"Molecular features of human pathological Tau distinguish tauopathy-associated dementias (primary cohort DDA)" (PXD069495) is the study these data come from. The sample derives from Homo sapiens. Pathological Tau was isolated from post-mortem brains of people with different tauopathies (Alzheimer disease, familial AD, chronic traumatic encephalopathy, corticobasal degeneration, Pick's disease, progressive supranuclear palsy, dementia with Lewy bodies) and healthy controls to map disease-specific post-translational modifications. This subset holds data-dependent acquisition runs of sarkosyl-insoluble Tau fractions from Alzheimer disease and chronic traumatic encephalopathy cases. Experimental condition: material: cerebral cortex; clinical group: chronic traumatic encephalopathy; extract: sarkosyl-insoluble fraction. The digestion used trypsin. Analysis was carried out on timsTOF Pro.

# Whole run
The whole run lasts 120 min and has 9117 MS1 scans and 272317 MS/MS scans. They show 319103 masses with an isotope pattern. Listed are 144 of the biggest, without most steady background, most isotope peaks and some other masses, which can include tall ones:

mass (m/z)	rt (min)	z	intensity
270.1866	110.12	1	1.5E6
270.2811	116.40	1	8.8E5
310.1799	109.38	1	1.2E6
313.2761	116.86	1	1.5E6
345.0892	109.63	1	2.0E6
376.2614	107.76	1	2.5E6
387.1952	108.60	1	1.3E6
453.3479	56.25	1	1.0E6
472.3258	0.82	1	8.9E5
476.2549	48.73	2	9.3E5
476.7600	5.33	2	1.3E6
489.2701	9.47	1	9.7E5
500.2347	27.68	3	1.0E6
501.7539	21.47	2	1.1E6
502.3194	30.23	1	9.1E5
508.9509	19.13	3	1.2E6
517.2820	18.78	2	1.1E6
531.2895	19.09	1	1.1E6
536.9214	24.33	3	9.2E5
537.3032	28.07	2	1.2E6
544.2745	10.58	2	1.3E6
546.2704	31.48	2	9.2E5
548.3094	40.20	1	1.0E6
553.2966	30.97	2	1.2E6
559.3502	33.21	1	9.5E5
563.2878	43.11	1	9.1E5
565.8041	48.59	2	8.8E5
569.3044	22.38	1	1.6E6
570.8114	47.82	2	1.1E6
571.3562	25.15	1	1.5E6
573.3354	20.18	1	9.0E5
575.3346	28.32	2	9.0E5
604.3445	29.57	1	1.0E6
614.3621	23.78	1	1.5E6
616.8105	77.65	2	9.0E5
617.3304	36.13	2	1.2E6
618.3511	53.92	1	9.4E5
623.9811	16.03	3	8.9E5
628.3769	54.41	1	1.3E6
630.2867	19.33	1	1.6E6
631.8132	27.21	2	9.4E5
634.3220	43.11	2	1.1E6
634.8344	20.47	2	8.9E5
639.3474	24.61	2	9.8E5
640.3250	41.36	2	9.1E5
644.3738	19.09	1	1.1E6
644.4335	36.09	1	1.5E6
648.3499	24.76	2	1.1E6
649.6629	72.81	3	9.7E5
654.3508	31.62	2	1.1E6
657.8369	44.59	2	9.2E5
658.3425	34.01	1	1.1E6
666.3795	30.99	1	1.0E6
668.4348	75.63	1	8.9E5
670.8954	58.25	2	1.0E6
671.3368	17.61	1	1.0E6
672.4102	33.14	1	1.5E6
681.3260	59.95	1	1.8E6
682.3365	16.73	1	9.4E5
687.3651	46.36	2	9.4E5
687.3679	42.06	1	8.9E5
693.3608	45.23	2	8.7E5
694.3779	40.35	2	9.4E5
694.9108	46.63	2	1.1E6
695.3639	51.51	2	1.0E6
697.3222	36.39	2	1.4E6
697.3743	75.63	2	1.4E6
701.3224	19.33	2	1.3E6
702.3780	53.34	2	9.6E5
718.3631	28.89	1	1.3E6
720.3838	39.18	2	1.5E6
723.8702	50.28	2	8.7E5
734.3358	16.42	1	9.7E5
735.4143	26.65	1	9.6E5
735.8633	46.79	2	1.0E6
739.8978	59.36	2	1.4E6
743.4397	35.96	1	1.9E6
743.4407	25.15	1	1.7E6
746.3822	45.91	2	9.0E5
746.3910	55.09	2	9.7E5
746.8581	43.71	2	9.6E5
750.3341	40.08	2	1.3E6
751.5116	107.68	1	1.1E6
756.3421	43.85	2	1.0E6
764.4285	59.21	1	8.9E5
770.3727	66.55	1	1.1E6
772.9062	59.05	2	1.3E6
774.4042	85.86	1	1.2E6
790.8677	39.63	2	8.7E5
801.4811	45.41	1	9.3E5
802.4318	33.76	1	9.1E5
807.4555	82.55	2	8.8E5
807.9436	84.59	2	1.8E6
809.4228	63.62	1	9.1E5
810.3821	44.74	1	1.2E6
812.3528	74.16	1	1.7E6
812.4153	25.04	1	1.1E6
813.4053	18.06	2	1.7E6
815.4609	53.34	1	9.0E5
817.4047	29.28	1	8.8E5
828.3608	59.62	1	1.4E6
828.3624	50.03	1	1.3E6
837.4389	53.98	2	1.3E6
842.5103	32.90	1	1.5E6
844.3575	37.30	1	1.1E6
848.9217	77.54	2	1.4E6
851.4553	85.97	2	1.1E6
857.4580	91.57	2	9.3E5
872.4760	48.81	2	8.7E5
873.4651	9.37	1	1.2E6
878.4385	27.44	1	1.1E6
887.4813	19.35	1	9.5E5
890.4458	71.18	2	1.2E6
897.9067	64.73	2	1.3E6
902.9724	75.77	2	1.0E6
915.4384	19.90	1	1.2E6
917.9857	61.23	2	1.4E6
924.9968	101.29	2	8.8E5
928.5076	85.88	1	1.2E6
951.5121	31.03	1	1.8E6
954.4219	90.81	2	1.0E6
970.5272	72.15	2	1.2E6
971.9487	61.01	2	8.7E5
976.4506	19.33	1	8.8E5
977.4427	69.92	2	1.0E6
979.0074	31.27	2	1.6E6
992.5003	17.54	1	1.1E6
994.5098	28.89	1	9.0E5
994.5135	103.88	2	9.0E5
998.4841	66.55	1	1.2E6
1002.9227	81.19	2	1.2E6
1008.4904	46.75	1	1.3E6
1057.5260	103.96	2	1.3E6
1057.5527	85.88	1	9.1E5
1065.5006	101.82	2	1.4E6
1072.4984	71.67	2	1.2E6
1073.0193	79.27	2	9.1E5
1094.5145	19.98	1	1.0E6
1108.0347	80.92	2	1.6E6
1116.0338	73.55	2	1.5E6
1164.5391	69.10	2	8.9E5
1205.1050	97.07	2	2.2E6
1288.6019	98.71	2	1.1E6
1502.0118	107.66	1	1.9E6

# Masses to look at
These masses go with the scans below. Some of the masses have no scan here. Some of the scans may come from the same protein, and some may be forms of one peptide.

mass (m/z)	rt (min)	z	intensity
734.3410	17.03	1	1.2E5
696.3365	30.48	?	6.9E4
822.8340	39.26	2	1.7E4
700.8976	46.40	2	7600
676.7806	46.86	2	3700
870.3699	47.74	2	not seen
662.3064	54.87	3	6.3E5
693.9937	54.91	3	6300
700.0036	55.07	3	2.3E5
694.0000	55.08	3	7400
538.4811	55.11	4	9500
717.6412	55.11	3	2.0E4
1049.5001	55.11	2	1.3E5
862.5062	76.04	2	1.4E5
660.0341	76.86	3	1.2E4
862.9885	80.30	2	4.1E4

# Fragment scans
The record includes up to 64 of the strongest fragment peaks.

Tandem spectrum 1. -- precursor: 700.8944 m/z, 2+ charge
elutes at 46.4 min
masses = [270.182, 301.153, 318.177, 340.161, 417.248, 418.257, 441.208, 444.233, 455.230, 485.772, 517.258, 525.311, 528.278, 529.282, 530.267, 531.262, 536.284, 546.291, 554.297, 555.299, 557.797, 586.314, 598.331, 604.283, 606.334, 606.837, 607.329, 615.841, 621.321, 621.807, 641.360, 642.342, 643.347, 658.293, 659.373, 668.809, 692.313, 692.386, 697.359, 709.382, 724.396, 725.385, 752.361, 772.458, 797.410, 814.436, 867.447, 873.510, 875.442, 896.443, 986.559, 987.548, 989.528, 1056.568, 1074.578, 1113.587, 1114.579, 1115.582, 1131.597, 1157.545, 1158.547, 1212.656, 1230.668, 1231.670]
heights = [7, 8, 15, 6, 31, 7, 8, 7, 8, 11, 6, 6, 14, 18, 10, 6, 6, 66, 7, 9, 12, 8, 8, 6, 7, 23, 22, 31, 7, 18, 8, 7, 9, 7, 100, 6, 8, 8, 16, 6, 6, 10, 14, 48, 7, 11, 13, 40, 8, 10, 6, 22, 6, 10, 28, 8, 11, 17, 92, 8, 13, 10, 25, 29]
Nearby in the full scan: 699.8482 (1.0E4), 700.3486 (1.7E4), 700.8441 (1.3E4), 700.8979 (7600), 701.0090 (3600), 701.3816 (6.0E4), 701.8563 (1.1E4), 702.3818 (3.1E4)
First choice: AVVGSNTIIEVNGK
How sure: 99%
Source protein: Septin-7 (SEPTIN7, Q16181)
Ion assignments: y6+ 659.373, y11+ 1131.597, y5+ 546.291, y7+ 772.458, y8+ 873.510, y4+ 417.248, y12++ 615.841, y12+ 13C 1231.670, y10+ 1074.578, y12+ 1230.668, y12-H2O++ 606.837, y12-NH3++ 607.329, y9+ 987.548, y10-NH3++ 529.282, y3+ 318.177, b6+ 528.278, y11-NH3++ 557.797, y9-NH3++ 485.772, y11-NH3+ 1114.579, y10-H2O+ 1056.568, y12-H2O+ 1212.656, b8-NH3+ 725.385, y3-NH3+ 301.153, y6-H2O+ 641.360, precursor-NH3++ 692.386, y11-H2O+ 1113.587, y6-NH3+ 642.342, b3+ 270.182, b8-H2O+ 724.396

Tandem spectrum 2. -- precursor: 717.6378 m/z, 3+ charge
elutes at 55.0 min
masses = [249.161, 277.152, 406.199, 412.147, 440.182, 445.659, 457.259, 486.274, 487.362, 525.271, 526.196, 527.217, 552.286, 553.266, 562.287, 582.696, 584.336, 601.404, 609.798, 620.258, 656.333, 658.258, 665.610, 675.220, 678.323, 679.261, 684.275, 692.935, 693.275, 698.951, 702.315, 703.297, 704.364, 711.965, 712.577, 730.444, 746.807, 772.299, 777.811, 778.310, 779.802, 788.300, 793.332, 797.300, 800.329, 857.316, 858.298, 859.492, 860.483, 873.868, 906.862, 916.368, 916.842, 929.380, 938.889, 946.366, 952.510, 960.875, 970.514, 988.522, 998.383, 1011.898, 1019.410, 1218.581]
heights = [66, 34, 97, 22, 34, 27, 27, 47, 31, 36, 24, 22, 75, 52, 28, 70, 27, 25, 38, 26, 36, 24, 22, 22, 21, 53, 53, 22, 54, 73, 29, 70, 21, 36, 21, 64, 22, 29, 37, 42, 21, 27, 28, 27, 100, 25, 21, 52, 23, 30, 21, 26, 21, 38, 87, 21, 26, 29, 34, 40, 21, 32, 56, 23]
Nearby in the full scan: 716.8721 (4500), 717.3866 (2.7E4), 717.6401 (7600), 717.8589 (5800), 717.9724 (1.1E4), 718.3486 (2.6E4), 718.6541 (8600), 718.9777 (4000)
First choice: IYEFPETDDEEENKLVK + an iron(III) ion in place of three protons (+52.911 Da) (site open)
How sure: 90%
Source protein: Septin-7 (SEPTIN7, Q16181)
Ion assignments: b3+ 406.199, y9++ 552.286, a2+ 249.161, y6+ 730.444, y16++ 1019.410, b4+ 553.266, y7+ 859.492, y8+ 988.522, y15-NH3++ 929.380, y10++ 609.798, a4+ 525.271, precursor-NH3+++ 711.965, y8-H2O+ 970.514, b2+ 277.152, YEF internal 440.182, y4+ 487.362, y5+ 601.404, y10+ 1218.581

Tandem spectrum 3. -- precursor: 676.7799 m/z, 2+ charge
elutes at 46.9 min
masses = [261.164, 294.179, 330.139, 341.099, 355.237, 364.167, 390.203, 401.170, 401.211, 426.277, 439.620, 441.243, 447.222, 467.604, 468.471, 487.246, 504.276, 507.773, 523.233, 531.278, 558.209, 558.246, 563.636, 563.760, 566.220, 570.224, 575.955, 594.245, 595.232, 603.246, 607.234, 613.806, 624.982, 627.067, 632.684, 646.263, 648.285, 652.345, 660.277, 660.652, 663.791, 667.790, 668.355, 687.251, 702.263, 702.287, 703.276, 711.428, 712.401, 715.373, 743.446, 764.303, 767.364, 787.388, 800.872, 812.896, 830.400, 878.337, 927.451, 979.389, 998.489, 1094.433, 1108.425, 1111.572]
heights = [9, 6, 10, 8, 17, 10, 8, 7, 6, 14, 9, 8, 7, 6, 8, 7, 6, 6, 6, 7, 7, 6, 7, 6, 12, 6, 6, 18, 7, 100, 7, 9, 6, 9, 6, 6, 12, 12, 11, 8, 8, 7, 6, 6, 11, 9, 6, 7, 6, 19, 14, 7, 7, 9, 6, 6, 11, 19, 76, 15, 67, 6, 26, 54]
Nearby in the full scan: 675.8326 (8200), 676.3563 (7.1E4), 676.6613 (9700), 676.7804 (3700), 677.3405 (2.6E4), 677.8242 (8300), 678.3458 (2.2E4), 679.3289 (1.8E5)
First choice: FPETDDEEENK
How sure: 99%
Source protein: Septin-7 (SEPTIN7, Q16181)
Ion assignments: y10++ 603.246, y9+ 1108.425, y7+ 878.337, y10-H2O++ 594.245, y8+ 979.389, y5+ 648.285, y3+ 390.203, PETDD internal 558.209, PETDDE internal 687.251

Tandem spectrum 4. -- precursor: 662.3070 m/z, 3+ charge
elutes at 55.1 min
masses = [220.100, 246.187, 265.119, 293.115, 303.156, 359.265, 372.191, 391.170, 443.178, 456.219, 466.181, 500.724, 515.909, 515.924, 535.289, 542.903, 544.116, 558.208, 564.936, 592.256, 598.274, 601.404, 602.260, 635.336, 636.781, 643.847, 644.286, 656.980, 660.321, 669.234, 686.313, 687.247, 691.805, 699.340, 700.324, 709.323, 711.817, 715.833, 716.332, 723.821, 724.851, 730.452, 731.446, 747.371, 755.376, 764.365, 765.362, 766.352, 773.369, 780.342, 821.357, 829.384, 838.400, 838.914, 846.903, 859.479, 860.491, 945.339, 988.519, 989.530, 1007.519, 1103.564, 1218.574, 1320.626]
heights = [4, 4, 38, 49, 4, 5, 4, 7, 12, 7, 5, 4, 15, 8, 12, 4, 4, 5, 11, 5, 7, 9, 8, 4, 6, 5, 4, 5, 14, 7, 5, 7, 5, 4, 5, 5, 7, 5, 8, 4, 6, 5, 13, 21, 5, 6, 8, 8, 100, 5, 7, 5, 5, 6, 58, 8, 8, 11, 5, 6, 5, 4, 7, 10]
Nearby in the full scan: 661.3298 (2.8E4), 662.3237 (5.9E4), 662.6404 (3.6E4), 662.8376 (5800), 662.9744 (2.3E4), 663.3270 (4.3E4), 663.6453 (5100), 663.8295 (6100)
Relative to scan 2, the neutral mass is about 165.99 Da lighter. The peaks in common include scan 2's y5+, y6+, y7+, y8+ and y10+.
First choice: YEFPETDDEEENKLVK
How sure: 99%
Source protein: Septin-7 (SEPTIN7, Q16181)
Ion assignments: y13++ 773.369, y14++ 846.903, b2+ 293.115, a2+ 265.119, y11++ 660.321, PETD internal 443.178, y14+++ 564.936, y5+ 601.404, y12-NH3++ 716.332, y7+ 859.479, PETDDE internal 687.247, y10+ 1218.574, y12++ 724.851, y13-H2O++ 764.365, y6+ 730.452, y3+ 359.265, y12-H2O++ 715.833, PETDD internal 558.208, y8+ 988.519, y14-NH3++ 838.400, ENK internal 372.191, y9+ 1103.564

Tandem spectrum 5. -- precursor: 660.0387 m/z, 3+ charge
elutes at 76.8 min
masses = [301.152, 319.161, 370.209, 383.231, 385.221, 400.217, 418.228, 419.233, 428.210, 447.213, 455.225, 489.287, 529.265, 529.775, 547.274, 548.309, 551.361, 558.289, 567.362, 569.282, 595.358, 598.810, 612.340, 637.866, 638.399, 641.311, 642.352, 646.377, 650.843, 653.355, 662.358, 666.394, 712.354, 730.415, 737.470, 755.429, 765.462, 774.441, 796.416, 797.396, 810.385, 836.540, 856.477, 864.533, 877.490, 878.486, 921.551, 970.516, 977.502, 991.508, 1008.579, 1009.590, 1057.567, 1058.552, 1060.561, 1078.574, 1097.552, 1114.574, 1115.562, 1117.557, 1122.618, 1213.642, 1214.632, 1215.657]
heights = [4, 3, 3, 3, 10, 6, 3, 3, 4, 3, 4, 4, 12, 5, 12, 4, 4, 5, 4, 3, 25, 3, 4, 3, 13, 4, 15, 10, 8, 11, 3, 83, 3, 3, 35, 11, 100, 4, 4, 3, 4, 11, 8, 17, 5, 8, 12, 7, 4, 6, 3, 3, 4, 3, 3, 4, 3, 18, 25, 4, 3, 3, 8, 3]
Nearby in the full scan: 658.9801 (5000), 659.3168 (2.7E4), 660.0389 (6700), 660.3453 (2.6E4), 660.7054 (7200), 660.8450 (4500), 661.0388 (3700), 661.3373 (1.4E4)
First choice: DRLPLAVVGSNTIIEVN(-nh3)GK
How sure: 70%
Source protein: Septin-7 (SEPTIN7, Q16181), if the peptide is right
Ion assignments: b7+ 765.462, b6+ 666.394, a7+ 737.470, b5+ 595.358, y11+ 1114.574, b8+ 864.533, y6+ 642.352, a6+ 638.399, y5+ 529.265, b9+ 921.551, y7+ 755.429, a8+ 836.540, b3+ 385.221, y8+ 856.477, y9+ 970.516, y4+ 400.217, y10+ 1057.567, a5+ 567.362, y3+ 301.152, b12++ 612.340, y12-NH3++ 598.810, b11+ 1122.618, b10+ 13C 1009.590, y11-NH3+ 1097.552, y12+ 1213.642, b10+ 1008.579, b7++ 383.231

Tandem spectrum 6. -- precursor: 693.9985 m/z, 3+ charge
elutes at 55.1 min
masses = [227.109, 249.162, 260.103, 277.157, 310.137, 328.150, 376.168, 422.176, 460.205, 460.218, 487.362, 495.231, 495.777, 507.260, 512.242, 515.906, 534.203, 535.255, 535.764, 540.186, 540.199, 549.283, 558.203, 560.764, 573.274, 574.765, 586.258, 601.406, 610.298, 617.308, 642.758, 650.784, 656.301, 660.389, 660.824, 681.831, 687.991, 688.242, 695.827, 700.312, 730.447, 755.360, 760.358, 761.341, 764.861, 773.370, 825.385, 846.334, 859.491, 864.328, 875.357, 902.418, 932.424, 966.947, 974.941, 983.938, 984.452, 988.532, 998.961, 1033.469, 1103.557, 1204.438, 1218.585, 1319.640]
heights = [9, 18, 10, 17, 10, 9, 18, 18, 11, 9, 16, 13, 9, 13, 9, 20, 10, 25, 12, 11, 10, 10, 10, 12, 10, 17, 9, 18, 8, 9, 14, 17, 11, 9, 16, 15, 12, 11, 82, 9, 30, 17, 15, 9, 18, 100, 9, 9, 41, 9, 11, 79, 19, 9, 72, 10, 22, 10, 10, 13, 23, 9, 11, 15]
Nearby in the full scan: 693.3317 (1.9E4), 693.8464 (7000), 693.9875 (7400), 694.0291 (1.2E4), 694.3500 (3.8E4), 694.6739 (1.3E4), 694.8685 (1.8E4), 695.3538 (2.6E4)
Against scan 2, this peptide measures about 70.92 Da lighter. The peaks in common include that scan's b2+, y4+, y5+, y6+, y7+, y8+ and y10+. Shifted by that mass, divided by the ion's charge: that scan's y16++ to 983.938.
First choice: IYE(-h2o)FPETDDEEENKLVK
How sure: 85%
Source protein: Septin-7 (SEPTIN7, Q16181)
Ion assignments: y13++ 773.370, y15++ 902.418, y16-H2O++ 974.941, y7+ 859.491, y6+ 730.447, b4+ 535.255, y9+ 1103.557, y5+ 601.406, a2+ 249.162, y13-NH3++ 764.861, b2+ 277.157, y4+ 487.362, y11+ 1319.640, a4+ 507.260, precursor-H2O+++ 687.991, y10+ 1218.585, y16+++ 656.301, PETDD internal 558.203, y16++ 983.938, PET-H2O internal 310.137, y8+ 988.532, PET internal 328.150, b6+ 761.341

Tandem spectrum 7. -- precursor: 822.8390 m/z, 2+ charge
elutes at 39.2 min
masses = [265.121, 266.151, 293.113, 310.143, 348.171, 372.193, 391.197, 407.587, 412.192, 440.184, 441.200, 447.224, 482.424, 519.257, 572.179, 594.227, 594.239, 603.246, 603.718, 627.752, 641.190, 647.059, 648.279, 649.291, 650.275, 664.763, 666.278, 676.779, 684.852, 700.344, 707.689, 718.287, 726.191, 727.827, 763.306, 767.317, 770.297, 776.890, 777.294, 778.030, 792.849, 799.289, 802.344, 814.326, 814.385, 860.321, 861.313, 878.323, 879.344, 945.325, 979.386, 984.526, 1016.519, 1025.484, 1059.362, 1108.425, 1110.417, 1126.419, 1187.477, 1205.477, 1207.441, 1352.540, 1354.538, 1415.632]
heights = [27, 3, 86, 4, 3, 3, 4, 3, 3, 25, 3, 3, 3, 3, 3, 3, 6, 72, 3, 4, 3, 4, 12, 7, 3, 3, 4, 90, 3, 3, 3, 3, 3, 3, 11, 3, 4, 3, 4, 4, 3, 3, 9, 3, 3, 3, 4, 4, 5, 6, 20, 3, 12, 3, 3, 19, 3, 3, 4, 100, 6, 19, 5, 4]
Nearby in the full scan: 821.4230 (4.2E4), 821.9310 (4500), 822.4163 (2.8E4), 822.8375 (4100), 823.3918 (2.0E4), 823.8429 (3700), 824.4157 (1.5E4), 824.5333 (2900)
Against scan 3, the neutral mass is about 292.12 Da heavier. The peaks in common include that scan's y5+, y7+, y8+, y9+ and y10++.
First choice: YEFPETDDEEENK
How sure: 99%
Source protein: Septin-7 (SEPTIN7, Q16181)
Ion assignments: y10+ 1205.477, y11++ 676.779, b2+ 293.113, y10++ 603.246, a2+ 265.121, b3+ 440.184, y8+ 979.386, y9+ 1108.425, y11+ 1352.540, y5+ 648.279, y6+ 763.306, y10-H2O++ 594.239, y7+ 878.323, b5+ 666.278, y7-NH3+ 861.313, y10-H2O+ 1187.477, y7-H2O+ 860.321, y3-H2O+ 372.193, b6+ 767.317, a3+ 412.192, precursor-NH3++ 814.326, b9+ 1126.419

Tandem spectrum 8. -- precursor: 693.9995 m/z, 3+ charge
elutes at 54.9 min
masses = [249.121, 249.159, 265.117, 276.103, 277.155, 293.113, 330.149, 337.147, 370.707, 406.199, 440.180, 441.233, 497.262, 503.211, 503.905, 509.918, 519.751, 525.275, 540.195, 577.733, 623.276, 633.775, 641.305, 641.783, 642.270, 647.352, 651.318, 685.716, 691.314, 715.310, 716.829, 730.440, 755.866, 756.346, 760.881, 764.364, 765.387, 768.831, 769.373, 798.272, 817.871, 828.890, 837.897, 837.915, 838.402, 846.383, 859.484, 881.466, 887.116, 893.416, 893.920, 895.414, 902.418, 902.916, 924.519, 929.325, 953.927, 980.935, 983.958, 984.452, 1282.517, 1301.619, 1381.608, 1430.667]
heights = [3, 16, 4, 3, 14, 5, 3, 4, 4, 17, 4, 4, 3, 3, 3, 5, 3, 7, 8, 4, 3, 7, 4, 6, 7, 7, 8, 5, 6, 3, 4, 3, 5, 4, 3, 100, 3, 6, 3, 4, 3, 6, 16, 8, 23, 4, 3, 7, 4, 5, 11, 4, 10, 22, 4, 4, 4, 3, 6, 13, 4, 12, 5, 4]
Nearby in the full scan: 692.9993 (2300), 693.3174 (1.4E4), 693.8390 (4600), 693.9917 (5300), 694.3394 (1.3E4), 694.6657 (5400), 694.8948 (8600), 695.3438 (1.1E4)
First choice: IYEFPET(-h2o)DDEEENKLVK
How sure: 30%
Lower-ranked matches: IYEFPETD(-h2o)DEEENKLVK - 20%; IYEFPETDD(-h2o)EEENKLVK - 20%; IYEFPETDDE(-h2o)EENKLVK - 15%
The fragments leave the site open.
Source protein: Septin-7 (SEPTIN7, Q16181)
Ion assignments (top candidate): y13++ 764.364, y14++ 13C 838.402, b3+ 406.199, y14++ 837.897, a2+ 249.159, b2+ 277.155, y16++ 13C 984.452, y11+ 1301.619, y15-NH3++ 893.920, y15++ 902.418, y11++ 651.318, PET(-h2o)DD internal 540.195, y16++ 983.958, y14-H2O++ 828.890, y15-H2O++ 893.416, YE internal 293.113, YE-CO internal 265.117, YEF internal 440.180, y12+ 1430.667, y7+ 859.484, y6+ 730.440, EFPE internal 503.211

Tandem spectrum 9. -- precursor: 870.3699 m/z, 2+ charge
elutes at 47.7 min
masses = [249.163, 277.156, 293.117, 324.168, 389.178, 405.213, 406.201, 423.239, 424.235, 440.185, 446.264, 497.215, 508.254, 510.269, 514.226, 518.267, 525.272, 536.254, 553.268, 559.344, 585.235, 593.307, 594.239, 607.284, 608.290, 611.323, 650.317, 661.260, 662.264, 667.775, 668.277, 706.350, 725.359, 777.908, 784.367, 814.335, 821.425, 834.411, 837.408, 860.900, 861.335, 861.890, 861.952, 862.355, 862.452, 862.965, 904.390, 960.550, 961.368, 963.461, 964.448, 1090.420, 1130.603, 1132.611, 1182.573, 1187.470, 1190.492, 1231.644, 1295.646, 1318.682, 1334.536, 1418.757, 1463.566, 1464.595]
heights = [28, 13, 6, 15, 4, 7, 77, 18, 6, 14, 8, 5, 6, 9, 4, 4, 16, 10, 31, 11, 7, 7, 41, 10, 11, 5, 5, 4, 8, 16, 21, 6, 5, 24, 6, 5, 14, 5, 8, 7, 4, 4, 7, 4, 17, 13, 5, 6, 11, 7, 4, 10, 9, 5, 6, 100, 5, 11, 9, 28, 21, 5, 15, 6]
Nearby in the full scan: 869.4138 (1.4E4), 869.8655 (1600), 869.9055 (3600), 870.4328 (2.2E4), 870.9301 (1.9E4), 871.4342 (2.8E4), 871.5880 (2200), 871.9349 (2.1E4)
First choice: IYEFPET(-h2o)DDEEENK
How sure: 10%
Lower-ranked matches: IYEFPETD(-h2o)DEEENK - 5%; IYEFPETDD(-h2o)EEENK - 5%; IYEFPETDDE(-h2o)EENK - 5%
The fragments leave the site open.
Source protein: Septin-7 (SEPTIN7, Q16181), if the peptide is right
Ion assignments (top candidate): y10+ 1187.470, b3+ 406.201, y10++ 594.239, b4+ 553.268, a2+ 249.163, y11++ 13C 668.277, y11+ 1334.536, a4+ 525.272, y11++ 667.775, y12+ 1463.566, YEF internal 440.185, b2+ 277.156, y8+ 961.368, y9+ 1090.420, y10-H2O++ 585.235, b5+ 650.317

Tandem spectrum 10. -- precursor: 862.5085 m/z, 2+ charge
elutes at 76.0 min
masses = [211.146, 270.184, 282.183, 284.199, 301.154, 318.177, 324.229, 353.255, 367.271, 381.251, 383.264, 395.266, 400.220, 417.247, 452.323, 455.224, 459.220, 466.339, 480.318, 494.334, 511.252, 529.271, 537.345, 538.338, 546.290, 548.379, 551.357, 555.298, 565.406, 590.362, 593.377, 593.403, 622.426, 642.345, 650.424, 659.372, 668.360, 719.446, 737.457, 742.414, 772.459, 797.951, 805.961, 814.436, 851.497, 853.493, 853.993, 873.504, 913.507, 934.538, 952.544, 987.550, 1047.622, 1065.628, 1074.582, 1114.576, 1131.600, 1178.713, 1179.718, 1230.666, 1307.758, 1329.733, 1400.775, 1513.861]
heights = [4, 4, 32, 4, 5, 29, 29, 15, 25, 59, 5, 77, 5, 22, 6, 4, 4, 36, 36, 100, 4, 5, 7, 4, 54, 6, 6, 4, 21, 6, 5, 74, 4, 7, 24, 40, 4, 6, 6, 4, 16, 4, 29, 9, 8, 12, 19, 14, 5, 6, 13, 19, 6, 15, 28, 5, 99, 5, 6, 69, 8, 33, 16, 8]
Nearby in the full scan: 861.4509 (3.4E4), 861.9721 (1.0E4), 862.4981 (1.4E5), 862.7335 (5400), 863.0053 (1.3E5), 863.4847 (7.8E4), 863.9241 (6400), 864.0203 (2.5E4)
Compared with scan 1, the neutral mass is about 323.23 Da heavier. Shared peaks include that scan's y5+, y6+, y7+, y8+, y9+, y10+, y11+ and y12+. Shifted by that mass: scan 1's b3+ to 593.403 (b6+ here), b6+ to 851.497 (b9+ here).
First choice: LPLAVVGSNTIIEVNGK
How sure: 99%
Source protein: Septin-7 (SEPTIN7, Q16181)
Ion assignments: b5+ 494.334, y11+ 1131.600, b4+ 395.266, b6+ 593.403, y12+ 1230.666, PLAV internal 381.251, y5+ 546.290, y6+ 659.372, a5+ 466.339, PLAVV internal 480.318, y13+ 1329.733, PLA internal 282.183, y16++ 805.961, b3+ 324.229, y3+ 318.177, y10+ 1074.582, a4+ 367.271, b7+ 650.424, y4+ 417.247, a6+ 565.406, precursor-NH3++ 853.993, y9+ 987.550, y7+ 772.459, y14+ 1400.775, b11+ 1065.628, y8+ 873.504, b10+ 952.544, precursor-H2O++ 853.493, b13+ 1307.758, y15+ 1513.861, b9+ 851.497, y6-NH3+ 642.345, b12+ 13C 1179.718, b8+ 737.457, b11-H2O+ 1047.622, b8-H2O+ 719.446, b10-H2O+ 934.538, LAVV internal 383.264, y4-NH3+ 400.220, y11-NH3+ 1114.576, b12+ 1178.713, y3-NH3+ 301.154, b2+ 211.146, AVV internal 270.184, a7+ 622.426, LAV internal 284.199

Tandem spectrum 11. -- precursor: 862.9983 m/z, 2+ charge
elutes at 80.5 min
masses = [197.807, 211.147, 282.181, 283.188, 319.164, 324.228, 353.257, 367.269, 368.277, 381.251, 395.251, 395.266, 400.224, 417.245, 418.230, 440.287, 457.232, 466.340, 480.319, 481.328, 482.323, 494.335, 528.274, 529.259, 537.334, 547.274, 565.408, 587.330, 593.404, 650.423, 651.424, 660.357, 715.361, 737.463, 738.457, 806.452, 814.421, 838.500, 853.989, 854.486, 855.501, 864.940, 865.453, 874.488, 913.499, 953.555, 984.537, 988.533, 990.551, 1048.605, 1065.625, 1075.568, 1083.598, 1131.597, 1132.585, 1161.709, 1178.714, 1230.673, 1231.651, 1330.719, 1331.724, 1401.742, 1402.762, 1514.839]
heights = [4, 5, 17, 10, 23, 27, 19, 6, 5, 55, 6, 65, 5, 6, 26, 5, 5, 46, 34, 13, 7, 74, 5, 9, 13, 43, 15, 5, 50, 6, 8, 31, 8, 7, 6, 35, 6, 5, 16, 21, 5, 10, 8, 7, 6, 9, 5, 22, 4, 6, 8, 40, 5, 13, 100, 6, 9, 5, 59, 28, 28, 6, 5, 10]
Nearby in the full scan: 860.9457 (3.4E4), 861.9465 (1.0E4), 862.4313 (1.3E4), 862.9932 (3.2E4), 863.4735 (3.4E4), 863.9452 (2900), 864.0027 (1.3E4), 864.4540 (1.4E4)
Against scan 10, this peptide measures about 0.98 Da heavier. The peaks in common include that scan's b3+, b4+, b5+, b6+, b7+, b8+, b11+ and b12+. Moved by the same mass: that scan's y3+ to 319.164, y4+ to 418.230, y5+ to 547.274, y6+ to 660.357, y8+ to 874.488.
First choice: LPLAVVGSNTIIEVN(deam)GK
How sure: 95%
Source protein: Septin-7 (SEPTIN7, Q16181)
Ion assignments: y11+ 1132.585, b5+ 494.335, b4+ 395.266, y12+ 1231.651, PLAV internal 381.251, b6+ 593.404, a5+ 466.340, y5+ 547.274, y10+ 1075.568, y16++ 806.452, PLAVV internal 480.319, y6+ 660.357, y13+ 13C 1331.724, y13+ 1330.719, b3+ 324.228, y4+ 418.230, y3+ 319.164, y9+ 988.533, precursor-NH3++ 854.486, PLA internal 282.181, precursor-H2O++ 853.989, a6+ 565.408, y15+ 1514.839, y5-H2O+ 529.259, b12+ 1178.714, b11+ 1065.625, b8+ 737.463, y8+ 874.488, y14+ 1401.742, b7+ 650.423, a4+ 367.269, b11-NH3+ 1048.605, b2+ 211.147, IEVN(deam) internal 457.232

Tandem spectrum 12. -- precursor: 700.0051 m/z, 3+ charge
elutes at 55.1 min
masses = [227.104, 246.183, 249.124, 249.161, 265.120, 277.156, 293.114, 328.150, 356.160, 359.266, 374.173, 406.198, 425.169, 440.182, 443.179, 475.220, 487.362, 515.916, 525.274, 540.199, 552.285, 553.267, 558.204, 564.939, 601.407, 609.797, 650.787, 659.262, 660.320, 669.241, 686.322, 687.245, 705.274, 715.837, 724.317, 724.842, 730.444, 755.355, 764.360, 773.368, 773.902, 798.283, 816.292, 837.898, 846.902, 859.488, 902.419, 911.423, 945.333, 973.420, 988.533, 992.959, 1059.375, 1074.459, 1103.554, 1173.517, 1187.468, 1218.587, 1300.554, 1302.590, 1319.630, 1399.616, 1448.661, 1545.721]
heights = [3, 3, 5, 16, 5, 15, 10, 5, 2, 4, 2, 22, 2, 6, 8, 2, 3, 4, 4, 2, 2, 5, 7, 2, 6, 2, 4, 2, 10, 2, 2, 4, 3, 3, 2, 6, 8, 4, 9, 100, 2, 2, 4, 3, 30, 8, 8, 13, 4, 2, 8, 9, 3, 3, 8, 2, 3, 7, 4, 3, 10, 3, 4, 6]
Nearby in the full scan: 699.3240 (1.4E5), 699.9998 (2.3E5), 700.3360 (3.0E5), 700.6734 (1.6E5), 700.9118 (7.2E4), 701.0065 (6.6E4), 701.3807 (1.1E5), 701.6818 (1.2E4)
Compared with scan 6, this peptide measures about 18.02 Da heavier. Recurring here: that scan's y5+, y6+, y7+, y8+, y9+, y10+, y11+ and y13++. Shifted by that mass, divided by the ion's charge: scan 6's b4+ to 553.267, y15++ to 911.423, y16++ to 992.959.
First choice: IYEFPETDDEEENKLVK
How sure: 99%
Source protein: Septin-7 (SEPTIN7, Q16181)
Ion assignments: y13++ 773.368, y14++ 846.902, b3+ 406.198, a2+ 249.161, b2+ 277.156, y15++ 911.423, y11+ 1319.630, YE internal 293.114, y11++ 660.320, y13-H2O++ 764.360, y16++ 992.959, y9+ 1103.554, y7+ 859.488, PETD internal 443.179, y8+ 988.533, y15-H2O++ 902.419, y6+ 730.444, PETDD internal 558.204, y10+ 1218.587, y13+ 1545.721, y5+ 601.407, YEF internal 440.182, y12++ 724.842, b4+ 553.267, PET internal 328.150, YE-CO internal 265.120, PETDDE internal 687.245, y12+ 1448.661, y3+ 359.266, a4+ 525.274, y12-H2O++ 715.837, y14-H2O++ 837.898, PE internal 227.104, y4+ 487.362, y11-NH3+ 1302.590, y2+ 246.183, EFP internal 374.173, y14+++ 564.939, y9++ 552.285, EFP-H2O internal 356.160, y10++ 609.797, FPET internal 475.220

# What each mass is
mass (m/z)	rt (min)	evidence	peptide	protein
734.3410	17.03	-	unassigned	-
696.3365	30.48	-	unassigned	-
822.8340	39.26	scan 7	YEFPETDDEEENK	SEPTIN7
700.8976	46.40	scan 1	AVVGSNTIIEVNGK	SEPTIN7
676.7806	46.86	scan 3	FPETDDEEENK	SEPTIN7
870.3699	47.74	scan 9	IYEFPET(-h2o)DDEEENK (only a guess)	SEPTIN7, if the peptide is right
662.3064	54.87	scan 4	YEFPETDDEEENKLVK	SEPTIN7
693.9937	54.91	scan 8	IYEFPET(-h2o)DDEEENKLVK (site uncertain)	SEPTIN7
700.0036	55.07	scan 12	IYEFPETDDEEENKLVK	SEPTIN7
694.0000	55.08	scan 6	IYE(-h2o)FPETDDEEENKLVK	SEPTIN7
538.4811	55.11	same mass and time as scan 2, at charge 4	IYEFPETDDEEENKLVK with an iron(III) ion in place of three protons (+52.911 Da); the site is not settled	SEPTIN7
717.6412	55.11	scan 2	IYEFPETDDEEENKLVK and an iron(III) ion in place of three protons (+52.911 Da), position not fixed by the fragments	SEPTIN7
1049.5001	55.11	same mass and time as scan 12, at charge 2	IYEFPETDDEEENKLVK	SEPTIN7
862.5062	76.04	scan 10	LPLAVVGSNTIIEVNGK	SEPTIN7
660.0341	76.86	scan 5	DRLPLAVVGSNTIIEVN(-nh3)GK (uncertain)	SEPTIN7, if the peptide is right
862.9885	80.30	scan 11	LPLAVVGSNTIIEVN(deam)GK	SEPTIN7

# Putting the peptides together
- Scans 1, 2, 3, 4, 6, 7, 8, 10, 11 and 12: 6 peptides of Septin-7 (SEPTIN7, Q16181). These scans cover residues 222-238 and 244-260 of its 437 residues. Scans 5 and 9 may belong here too.